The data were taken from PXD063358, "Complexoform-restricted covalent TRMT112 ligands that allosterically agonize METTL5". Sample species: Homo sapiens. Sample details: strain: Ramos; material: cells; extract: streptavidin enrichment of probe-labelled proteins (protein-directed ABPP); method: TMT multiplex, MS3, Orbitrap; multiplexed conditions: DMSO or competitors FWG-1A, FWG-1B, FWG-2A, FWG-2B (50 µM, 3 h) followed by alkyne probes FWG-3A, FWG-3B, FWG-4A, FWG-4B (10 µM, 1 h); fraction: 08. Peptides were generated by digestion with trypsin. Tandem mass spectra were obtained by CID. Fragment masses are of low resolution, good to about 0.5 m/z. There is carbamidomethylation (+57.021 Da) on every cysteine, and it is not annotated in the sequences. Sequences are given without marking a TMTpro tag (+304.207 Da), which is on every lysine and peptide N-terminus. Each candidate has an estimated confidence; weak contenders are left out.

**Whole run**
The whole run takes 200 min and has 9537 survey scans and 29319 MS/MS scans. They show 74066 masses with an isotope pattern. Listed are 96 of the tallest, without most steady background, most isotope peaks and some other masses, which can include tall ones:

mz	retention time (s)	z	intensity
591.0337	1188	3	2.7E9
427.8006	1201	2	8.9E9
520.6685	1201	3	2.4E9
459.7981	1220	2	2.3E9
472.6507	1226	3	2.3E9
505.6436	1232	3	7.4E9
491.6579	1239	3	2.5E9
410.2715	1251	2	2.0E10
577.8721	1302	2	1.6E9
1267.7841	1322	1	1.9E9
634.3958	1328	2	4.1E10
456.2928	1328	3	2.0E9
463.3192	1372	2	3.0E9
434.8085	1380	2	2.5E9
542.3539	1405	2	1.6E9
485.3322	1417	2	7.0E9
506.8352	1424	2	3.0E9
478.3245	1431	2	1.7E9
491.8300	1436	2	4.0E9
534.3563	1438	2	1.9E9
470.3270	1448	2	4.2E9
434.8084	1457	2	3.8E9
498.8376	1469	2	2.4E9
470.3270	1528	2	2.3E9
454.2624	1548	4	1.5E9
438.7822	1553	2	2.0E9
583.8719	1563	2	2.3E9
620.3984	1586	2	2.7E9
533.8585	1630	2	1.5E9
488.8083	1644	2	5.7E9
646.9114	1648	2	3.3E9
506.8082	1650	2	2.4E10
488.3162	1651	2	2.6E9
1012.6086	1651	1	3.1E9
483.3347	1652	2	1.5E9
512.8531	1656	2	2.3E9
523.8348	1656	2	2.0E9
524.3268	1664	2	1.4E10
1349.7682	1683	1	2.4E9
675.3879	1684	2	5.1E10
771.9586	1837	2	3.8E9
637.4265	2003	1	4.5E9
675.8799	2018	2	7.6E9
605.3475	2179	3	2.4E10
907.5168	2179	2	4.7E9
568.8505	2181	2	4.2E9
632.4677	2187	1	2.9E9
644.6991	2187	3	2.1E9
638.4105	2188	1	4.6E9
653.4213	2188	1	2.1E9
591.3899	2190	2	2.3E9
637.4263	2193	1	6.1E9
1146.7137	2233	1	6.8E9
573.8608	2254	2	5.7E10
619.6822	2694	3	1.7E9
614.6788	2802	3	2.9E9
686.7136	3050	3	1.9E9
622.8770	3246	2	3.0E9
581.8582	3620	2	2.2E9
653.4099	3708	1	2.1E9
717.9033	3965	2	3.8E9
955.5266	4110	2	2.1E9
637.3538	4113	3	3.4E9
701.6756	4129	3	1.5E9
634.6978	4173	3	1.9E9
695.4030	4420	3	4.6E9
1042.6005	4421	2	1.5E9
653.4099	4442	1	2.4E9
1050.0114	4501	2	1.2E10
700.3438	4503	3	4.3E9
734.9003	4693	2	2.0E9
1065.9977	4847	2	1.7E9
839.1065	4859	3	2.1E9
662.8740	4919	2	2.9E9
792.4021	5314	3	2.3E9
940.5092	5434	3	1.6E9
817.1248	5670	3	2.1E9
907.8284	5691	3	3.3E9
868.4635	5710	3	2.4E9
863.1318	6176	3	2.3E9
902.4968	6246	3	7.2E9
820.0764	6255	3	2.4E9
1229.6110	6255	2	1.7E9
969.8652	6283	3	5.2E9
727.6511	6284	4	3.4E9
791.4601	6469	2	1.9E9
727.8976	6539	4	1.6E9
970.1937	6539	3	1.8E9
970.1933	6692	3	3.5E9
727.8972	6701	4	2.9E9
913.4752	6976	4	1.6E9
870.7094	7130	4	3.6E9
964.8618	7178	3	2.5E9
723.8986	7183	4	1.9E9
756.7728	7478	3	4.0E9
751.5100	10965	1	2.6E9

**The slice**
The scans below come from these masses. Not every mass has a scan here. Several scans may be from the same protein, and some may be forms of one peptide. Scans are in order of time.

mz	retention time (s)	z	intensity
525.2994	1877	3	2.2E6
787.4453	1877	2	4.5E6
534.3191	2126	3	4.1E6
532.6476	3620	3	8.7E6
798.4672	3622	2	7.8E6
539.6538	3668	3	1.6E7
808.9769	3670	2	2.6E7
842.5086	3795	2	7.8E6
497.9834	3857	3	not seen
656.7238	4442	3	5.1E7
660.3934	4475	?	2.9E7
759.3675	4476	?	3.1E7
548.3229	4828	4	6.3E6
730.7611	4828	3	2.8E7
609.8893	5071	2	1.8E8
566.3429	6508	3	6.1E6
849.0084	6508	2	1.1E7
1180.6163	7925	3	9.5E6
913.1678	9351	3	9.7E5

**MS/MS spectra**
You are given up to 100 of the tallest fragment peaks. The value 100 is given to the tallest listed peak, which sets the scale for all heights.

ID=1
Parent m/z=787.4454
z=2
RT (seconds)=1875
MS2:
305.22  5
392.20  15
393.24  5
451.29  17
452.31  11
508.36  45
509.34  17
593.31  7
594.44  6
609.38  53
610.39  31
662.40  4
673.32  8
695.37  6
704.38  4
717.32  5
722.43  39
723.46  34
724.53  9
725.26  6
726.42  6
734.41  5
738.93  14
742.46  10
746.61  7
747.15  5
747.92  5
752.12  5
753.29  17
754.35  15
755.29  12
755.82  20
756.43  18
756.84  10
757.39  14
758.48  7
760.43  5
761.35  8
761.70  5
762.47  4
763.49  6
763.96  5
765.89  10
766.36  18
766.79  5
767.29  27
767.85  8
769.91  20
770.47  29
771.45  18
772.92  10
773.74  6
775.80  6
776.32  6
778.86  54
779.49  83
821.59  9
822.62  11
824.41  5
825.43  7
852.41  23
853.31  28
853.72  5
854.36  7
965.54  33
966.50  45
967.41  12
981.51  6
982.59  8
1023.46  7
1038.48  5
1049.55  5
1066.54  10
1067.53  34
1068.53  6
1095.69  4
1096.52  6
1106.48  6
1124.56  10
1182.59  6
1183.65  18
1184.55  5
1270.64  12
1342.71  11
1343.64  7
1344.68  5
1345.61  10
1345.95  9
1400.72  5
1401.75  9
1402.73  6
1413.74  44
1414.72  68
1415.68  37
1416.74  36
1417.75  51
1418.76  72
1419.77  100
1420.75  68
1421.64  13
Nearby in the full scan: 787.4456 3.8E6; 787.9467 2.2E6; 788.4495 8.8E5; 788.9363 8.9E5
Call: SSNCVLTGK (firm)
Ion assignments: b1+ 392.20, b1+ isotope 393.24, y1+ or a2+ 451.29, y2+ 508.36, y2+ isotope 509.34, b3+ 593.31, y3+ 609.38, y4-H2O+ 704.38, y4+ 722.43, b4+ 753.29, parent-H2O++ 778.86, y5+ 821.59, a5+ 824.41, b5+ 852.41, b6+ 965.54, y6+ 981.51, b7-NH3+ 1049.55, b7+ 1066.54, y7+ 1095.69, b8-NH3+ 1106.48, y8+ 1182.59

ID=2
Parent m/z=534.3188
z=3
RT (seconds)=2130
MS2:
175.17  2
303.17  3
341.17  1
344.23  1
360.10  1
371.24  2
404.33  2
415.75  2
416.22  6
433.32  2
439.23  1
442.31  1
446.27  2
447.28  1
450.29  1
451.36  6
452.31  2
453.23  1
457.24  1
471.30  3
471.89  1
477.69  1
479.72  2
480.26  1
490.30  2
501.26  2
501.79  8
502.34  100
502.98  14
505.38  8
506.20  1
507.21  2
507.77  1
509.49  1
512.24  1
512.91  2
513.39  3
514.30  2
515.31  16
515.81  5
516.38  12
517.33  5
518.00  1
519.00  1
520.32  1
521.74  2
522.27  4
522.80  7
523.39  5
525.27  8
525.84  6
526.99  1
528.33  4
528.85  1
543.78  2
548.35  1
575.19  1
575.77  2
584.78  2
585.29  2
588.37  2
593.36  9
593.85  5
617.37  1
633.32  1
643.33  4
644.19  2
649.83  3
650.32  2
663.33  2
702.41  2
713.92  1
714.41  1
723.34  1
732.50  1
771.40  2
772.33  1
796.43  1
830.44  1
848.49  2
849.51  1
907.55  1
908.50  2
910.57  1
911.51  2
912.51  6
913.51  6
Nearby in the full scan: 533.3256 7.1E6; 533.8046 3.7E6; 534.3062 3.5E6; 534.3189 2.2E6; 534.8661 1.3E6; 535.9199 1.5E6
Call: VIANQQQVLQR (good)
Ion assignments: y2+ 303.17, b5++ 415.75, y3+ 416.22, y4+ 515.31, b3+ 588.37, b8++ 593.36, y5+ 643.33, y5+ isotope 644.19, b9++ 649.83

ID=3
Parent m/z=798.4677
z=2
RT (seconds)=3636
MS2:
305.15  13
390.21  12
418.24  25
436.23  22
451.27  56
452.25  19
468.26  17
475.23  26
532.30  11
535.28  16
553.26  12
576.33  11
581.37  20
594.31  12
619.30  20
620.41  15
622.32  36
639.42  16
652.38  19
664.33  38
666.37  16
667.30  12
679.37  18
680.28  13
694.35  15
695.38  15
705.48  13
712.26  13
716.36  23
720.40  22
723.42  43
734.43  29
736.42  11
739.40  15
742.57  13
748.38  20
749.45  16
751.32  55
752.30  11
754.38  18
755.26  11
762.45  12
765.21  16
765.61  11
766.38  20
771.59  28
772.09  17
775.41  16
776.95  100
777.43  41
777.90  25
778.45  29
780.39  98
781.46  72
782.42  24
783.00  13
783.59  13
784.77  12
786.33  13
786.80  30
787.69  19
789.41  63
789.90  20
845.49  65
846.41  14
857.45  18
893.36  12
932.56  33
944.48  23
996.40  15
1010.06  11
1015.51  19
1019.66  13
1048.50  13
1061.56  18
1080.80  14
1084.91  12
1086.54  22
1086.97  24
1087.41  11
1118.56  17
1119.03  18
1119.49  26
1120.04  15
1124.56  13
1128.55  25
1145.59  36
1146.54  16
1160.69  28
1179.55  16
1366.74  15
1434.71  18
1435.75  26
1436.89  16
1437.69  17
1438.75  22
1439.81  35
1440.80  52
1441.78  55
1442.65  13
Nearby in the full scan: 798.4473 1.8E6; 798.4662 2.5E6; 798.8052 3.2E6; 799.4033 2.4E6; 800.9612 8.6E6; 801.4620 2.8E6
Call: MVESPPSLK (firm)
Ion assignments: b1+ 436.23, y1+ 451.27, y1+ isotope 452.25, b2+ 535.28, b3+ 664.33, y4+ 748.38, b4+ 751.32, b4+ isotope 752.30, parent-H2O++ 789.41, y5+ 845.49, y5+ isotope 846.41, y6+ 932.56, y7+ 1061.56, b8+ 1145.59, b8+ isotope 1146.54, y8+ 1160.69

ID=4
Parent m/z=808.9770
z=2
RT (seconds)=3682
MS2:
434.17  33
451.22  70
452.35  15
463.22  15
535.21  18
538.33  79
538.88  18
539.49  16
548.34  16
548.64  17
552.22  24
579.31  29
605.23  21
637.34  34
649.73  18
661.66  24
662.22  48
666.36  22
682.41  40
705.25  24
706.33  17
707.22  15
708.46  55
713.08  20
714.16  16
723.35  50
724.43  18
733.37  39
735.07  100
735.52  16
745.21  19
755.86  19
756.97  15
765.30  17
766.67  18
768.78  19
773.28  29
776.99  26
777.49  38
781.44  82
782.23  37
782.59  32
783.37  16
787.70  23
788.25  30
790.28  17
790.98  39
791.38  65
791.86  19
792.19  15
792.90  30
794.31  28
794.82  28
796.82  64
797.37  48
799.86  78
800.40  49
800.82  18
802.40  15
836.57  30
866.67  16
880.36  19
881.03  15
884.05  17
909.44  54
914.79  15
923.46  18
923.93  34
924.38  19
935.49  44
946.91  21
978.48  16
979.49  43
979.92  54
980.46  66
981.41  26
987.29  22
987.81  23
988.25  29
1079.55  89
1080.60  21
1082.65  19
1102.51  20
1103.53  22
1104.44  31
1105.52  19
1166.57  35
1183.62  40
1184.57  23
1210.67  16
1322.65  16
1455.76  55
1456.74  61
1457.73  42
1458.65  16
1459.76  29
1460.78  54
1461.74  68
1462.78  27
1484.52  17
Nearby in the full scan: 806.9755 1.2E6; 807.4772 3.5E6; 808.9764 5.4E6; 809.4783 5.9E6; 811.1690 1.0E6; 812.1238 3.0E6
Call: ETFVQAVSK (firm)
Ion assignments: b1+ 434.17, y1+ 451.22, y1+ isotope 452.35, b2+ 535.21, y2+ 538.33, y3+ 637.34, b3+ 682.41, y4+ 708.46, b4+ 781.44, parent-H2O++ 799.86, y5+ 836.57, b5+ 909.44, y6+ 935.49, b6+ 980.46, b6+ isotope 981.41, b7+ 1079.55, b7+ isotope 1080.60, y7+ 1082.65, b8+ 1166.57, y8+ 1183.62, y8+ isotope 1184.57

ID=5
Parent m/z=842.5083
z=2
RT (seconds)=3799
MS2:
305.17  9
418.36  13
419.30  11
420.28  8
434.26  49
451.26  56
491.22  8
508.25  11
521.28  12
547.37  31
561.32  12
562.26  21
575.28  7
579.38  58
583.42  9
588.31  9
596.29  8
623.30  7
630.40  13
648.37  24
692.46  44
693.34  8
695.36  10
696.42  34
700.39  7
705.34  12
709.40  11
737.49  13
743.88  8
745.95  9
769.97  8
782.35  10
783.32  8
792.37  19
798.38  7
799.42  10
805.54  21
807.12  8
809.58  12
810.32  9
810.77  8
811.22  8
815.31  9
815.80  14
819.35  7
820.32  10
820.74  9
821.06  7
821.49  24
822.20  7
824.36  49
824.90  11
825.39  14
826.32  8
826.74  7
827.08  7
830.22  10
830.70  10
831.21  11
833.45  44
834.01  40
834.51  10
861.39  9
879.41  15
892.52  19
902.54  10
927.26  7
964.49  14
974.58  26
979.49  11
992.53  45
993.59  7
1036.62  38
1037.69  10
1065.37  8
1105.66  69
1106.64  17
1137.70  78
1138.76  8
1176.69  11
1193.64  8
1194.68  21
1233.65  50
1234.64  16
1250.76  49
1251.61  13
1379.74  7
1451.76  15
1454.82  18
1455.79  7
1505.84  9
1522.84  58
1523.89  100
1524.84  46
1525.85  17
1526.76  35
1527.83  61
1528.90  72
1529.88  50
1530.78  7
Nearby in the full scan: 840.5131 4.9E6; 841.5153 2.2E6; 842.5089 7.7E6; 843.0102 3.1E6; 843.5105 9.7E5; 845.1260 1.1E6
Call: EITGSSLIQK (firm)
Ion assignments: b1+ 434.26, y1+ 451.26, b2+ 547.37, y2-H2O+ 561.32, y2+ 579.38, b3-H2O+ 630.40, b3+ 648.37, y3+ 692.46, y3+ isotope 693.34, b4+ 705.34, b5+ 792.37, y4+ 805.54, parent-H2O++ 833.45, b6-H2O+ 861.39, b6+ 879.41, y5+ 892.52, b7-H2O+ 974.58, y6+ 979.49, b7+ 992.53, b7+ isotope 993.59, y7+ 1036.62, y7+ isotope 1037.69, b8+ 1105.66, b8+ isotope 1106.64, y8+ 1137.70, y8+ isotope 1138.76, b9+ 1233.65, b9+ isotope 1234.64, y9+ 1250.76, y9+ isotope 1251.61

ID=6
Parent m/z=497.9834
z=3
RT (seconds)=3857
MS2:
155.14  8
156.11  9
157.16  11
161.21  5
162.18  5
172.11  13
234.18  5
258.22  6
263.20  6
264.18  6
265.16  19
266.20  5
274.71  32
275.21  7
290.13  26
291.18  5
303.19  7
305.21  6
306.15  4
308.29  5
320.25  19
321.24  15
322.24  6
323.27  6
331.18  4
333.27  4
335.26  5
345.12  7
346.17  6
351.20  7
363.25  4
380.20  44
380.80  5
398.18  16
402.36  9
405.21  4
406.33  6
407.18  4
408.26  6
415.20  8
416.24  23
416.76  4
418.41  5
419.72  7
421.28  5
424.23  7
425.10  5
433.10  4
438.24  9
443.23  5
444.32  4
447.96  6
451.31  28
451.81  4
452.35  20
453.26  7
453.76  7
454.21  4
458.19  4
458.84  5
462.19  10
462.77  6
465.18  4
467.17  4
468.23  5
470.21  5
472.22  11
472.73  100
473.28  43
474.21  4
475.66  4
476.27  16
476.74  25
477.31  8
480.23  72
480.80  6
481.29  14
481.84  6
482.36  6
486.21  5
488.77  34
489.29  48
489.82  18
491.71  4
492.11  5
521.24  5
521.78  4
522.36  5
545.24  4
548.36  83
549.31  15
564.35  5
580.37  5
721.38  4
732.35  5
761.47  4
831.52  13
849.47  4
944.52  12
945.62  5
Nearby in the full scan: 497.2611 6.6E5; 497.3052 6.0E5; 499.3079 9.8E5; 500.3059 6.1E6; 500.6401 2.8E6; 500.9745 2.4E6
Call: IADQVIPK (firm)
Ion assignments: y2++ 274.71, y4++ 380.80, b5++ 416.24, y1+ 451.31, b6++ 472.73, b2+ 489.29, y2+ 548.36, y2+ isotope 549.31, b4+ 732.35, b5+ 831.52, b6+ 944.52, b6+ isotope 945.62

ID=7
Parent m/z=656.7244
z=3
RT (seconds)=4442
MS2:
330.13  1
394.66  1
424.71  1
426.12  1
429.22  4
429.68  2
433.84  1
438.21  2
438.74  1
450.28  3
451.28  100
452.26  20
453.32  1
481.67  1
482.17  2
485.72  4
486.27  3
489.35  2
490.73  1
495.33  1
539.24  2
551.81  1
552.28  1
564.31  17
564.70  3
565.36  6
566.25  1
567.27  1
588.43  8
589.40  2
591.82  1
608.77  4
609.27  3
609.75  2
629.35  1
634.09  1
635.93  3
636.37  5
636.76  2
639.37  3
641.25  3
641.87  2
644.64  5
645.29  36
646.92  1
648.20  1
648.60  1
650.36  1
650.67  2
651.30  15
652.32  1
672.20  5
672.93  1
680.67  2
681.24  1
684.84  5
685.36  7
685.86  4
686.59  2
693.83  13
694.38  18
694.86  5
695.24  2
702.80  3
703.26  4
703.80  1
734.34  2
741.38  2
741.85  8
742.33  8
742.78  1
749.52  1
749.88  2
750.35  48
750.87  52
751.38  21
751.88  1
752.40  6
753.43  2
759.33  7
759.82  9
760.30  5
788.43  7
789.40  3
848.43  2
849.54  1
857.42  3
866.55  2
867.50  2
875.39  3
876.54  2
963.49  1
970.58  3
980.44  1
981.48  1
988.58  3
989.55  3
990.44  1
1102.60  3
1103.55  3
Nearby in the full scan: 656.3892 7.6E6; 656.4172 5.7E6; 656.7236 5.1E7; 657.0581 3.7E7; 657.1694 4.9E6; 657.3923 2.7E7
Call: AIVAESLNNTSIK (firm)
Ion assignments: y1+ 451.28, y1+ isotope 452.26, b2+ 489.35, y2+ 564.31, b3+ 588.43, b3+ isotope 589.40, b9++ 608.77, y3+ 651.30, y3+ isotope 652.32, b11-H2O++ 693.83, b11++ 702.80, b12-H2O++ 750.87, b12++ 759.82, b5+ 788.43, b5+ isotope 789.40, y5-H2O+ 848.43, y5-H2O+ isotope 849.54, b6-H2O+ 857.42, b6+ 875.39, b7-H2O+ 970.58, b7+ 988.58, b8+ 1102.60, b8+ isotope 1103.55

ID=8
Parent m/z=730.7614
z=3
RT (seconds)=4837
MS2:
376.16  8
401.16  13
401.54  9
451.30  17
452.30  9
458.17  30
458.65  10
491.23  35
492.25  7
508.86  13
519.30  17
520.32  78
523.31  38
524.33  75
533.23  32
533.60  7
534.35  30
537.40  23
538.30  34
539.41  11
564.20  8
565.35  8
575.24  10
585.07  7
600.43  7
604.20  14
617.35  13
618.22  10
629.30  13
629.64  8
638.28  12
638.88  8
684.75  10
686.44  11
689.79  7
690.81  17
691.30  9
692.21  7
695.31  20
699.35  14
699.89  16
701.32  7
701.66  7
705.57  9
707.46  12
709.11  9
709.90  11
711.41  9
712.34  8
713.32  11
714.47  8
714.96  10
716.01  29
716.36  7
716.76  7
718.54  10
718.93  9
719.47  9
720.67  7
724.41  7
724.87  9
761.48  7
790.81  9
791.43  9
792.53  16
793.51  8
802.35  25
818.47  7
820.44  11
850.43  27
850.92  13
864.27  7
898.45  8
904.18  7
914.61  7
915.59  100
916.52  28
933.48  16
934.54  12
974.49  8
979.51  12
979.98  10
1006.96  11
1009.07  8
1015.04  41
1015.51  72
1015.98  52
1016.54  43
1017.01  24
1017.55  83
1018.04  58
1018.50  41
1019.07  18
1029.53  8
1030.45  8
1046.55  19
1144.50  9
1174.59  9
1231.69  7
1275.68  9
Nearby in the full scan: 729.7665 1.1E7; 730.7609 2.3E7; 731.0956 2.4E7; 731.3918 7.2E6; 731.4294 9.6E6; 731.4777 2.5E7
Call: ADLESLLQTPGGKPR (firm)
Ion assignments: b1+ 376.16, b2+ 491.23, b2+ isotope 492.25, y7++ 508.86, y9++ or b9-H2O++ 629.30, b9++ 638.28, parent-H2O+++ 724.87, y4+ 761.48, b5-H2O+ 802.35, y5+ 818.47, b5+ 820.44, y13++ 850.43, y6+ 915.59, y6+ isotope 916.52, b6+ 933.48, b6+ isotope 934.54, b14++ 1009.07, b7+ 1046.55, b8+ 1174.59, b9+ 1275.68

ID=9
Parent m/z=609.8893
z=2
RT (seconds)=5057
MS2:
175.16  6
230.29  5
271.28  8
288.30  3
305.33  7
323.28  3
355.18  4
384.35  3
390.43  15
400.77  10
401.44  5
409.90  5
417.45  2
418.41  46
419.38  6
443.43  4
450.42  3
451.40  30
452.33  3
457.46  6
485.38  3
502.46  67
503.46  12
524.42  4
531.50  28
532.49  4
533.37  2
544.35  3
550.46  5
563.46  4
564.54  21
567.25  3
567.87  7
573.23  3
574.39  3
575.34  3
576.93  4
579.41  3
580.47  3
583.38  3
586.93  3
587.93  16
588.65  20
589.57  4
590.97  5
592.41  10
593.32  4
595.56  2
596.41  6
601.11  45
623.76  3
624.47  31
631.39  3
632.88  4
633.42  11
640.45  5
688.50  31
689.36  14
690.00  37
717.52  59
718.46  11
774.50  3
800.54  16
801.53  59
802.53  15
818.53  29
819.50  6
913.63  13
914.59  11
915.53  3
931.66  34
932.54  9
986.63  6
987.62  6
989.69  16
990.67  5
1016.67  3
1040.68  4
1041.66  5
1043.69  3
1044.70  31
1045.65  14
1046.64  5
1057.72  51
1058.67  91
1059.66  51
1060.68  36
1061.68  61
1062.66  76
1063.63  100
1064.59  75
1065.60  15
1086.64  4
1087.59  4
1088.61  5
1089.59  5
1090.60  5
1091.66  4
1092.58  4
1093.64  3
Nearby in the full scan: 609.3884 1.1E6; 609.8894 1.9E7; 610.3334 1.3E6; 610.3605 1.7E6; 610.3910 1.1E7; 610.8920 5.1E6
Call: ILTGLLER (good); ILTGLELR (speculative)
Ion assignments, taking the likeliest candidate: y1+ 175.16, a1+ 390.43, y3+ 417.45, b1+ 418.41, b1+ isotope 419.38, b2+ 531.50, b2+ isotope 532.49, parent-H2O++ 601.11, y6+ 688.50, y6+ isotope 689.36, y7+ 801.53, b7+ 1044.70, b7+ isotope 1045.65

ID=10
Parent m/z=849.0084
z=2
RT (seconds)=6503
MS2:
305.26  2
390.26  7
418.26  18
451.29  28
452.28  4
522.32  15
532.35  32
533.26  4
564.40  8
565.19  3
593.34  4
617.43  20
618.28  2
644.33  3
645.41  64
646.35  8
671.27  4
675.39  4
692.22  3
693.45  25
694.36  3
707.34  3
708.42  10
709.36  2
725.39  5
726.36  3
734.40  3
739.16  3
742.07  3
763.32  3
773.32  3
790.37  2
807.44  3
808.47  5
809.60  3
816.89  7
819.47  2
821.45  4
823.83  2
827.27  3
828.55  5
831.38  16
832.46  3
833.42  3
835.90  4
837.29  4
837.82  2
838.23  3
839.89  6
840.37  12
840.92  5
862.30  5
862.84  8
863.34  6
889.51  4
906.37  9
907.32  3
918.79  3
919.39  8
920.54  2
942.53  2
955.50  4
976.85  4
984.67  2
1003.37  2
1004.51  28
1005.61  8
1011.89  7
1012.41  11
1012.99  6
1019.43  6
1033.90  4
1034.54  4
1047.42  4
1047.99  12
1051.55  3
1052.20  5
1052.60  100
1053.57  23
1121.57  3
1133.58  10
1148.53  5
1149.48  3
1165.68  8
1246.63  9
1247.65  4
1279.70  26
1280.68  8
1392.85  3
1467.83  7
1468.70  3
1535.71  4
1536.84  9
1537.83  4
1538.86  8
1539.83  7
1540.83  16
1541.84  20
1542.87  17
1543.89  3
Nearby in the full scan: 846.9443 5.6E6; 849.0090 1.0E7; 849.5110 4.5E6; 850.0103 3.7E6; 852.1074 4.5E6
Call: INIPFDELK (firm)
Ion assignments: a1+ 390.26, b1+ 418.26, y1+ 451.29, y1+ isotope 452.28, b2+ 532.35, b2+ isotope 533.26, y2+ 564.40, a3+ 617.43, b3+ 645.41, b3+ isotope 646.35, y3-H2O+ 675.39, y3+ 693.45, y3+ isotope 694.36, b4-NH3+ 725.39, y4-H2O+ 790.37, y4+ 808.47, y4+ isotope 809.60, b5+ 889.51, y5+ 955.50, b6+ 1004.51, b6+ isotope 1005.61, y6-H2O+ 1034.54, y6+ 1052.60, y6+ isotope 1053.57, b7+ 1133.58, y7+ 1165.68, b8+ 1246.63, b8+ isotope 1247.65, y8+ 1279.70, y8+ isotope 1280.68

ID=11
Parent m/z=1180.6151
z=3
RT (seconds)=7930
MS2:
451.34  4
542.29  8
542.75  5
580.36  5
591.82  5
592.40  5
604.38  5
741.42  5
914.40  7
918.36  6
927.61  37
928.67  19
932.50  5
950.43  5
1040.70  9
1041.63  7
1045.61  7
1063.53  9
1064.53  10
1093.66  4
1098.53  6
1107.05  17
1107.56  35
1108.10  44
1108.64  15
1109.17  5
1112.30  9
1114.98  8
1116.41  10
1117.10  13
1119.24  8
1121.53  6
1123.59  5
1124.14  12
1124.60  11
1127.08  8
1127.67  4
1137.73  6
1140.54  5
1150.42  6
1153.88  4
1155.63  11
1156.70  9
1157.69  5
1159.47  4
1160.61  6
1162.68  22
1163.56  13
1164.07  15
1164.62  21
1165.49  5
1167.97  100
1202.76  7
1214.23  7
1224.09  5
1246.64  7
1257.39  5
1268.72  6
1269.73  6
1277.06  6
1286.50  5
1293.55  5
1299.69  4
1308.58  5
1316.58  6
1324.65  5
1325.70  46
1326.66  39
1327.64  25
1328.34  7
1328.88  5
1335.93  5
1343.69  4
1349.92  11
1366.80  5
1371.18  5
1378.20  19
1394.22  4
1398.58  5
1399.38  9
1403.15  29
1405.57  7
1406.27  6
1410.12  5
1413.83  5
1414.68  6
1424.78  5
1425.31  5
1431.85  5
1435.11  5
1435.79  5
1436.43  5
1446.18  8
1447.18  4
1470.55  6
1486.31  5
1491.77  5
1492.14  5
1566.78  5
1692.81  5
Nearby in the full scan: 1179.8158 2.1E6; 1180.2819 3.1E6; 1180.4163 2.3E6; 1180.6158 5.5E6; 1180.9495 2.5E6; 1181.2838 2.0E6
Call: VGNCTNIVYPPCDVQTFLDIPLHEK at M+2 (good)
Ion assignments: y1+ 451.34, y2+ 580.36, y5+ 927.61, y5+ isotope 928.67, b6-H2O+ 932.50, b6+ 950.43, y6+ 1040.70, y6+ isotope 1041.63, b7+ 1063.53, y16++ 1107.56, y7-H2O+ 1137.73, y7+ 1155.63, y7+ isotope 1156.70, b8+ 1162.68, b8+ isotope 1163.56, y8+ 1268.72, b9+ 1325.70, b9+ isotope 1326.66

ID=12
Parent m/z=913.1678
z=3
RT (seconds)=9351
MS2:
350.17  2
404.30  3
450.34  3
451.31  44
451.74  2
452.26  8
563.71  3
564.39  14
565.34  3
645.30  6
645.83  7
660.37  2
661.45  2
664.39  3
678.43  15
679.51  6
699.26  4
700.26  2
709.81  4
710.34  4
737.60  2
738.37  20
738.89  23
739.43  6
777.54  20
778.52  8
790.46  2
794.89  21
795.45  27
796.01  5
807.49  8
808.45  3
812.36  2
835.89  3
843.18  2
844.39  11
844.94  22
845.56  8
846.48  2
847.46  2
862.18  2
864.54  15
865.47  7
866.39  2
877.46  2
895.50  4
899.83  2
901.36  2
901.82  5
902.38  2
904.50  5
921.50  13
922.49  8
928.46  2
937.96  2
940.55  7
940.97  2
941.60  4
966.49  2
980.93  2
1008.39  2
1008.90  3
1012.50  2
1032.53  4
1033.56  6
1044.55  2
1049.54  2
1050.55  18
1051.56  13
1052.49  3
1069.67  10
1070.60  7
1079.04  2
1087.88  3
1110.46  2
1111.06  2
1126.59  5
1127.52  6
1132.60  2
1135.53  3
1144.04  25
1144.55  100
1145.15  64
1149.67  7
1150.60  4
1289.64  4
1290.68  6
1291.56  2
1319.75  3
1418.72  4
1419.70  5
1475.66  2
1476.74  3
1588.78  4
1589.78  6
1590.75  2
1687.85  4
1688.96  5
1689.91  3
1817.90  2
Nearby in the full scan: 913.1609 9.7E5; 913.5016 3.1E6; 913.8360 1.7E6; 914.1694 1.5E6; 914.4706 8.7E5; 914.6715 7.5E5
Call: VFLIYEGYEGLVEGGENIK (firm)
Ion assignments: b1+ 404.30, y1+ 451.31, y2+ 564.39, y2+ isotope 565.34, y3-NH3+ 661.45, b3+ 664.39, y3+ 678.43, y3+ isotope 679.51, b10++ 738.89, b4+ 777.54, b4+ isotope 778.52, b11++ 794.89, y4+ 807.49, y4+ isotope 808.45, b12++ 844.94, y5-NH3+ 847.46, y5+ 864.54, y5+ isotope 865.47, y6-NH3+ 904.50, y6+ 921.50, b5+ 940.55, y7-H2O+ 1032.53, y7-NH3+ 1033.56, y7+ 1050.55, b6+ 1069.67, b6+ isotope 1070.60, b7+ 1126.59, y8-NH3+ 1132.60, b18++ 1144.55, y8+ 1149.67, y8+ isotope 1150.60, b8+ 1289.64, y10+ 1319.75, b9+ 1418.72, b11+ 1588.78, b12+ 1687.85

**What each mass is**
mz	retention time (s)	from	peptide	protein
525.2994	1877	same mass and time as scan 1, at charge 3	SSNCVLTGK	POLR3B
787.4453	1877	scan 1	SSNCVLTGK	POLR3B
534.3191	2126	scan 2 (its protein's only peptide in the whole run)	VIANQQQVLQR	PTOV1 (rests on one peptide)
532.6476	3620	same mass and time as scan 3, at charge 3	MVESPPSLK	ALG11
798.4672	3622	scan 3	MVESPPSLK	ALG11
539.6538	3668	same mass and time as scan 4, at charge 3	ETFVQAVSK	NCAPG2
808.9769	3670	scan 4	ETFVQAVSK	NCAPG2
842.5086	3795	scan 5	EITGSSLIQK	NCAPG2
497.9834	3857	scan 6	IADQVIPK	POLR3B
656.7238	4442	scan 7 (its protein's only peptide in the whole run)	AIVAESLNNTSIK	RFC1 (rests on one peptide)
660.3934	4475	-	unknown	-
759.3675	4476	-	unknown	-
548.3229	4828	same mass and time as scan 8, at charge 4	ADLESLLQTPGGKPR	NCAPG2
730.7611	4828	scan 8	ADLESLLQTPGGKPR	NCAPG2
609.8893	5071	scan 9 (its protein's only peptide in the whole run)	ILTGLLER	FBXO16 (rests on one peptide)
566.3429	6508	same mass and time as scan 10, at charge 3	INIPFDELK	ALG11
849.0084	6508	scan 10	INIPFDELK	ALG11
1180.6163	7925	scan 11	VGNCTNIVYPPCDVQTFLDIPLHEK at M+2	ALG11
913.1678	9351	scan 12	VFLIYEGYEGLVEGGENIK	PFKL

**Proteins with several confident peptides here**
- Scans 1 and 6: 2 peptides of DNA-directed RNA polymerase III subunit RPC2 (POLR3B, Q9NW08). These scans cover residues 142-150 and 387-394 of its 1133 residues.
- Scans 3, 10 and 11: 3 peptides of GDP-Man:Man(3)GlcNAc(2)-PP-Dol alpha-1,2-mannosyltransferase (ALG11, Q2TAA5). These scans cover residues 271-295, 330-338 and 374-382 of its 492 residues.
- Scans 4, 5 and 8: 3 peptides of Condensin-2 complex subunit G2 (NCAPG2, Q86XI2). These scans cover residues 5-13, 797-811 and 931-940 of its 1143 residues.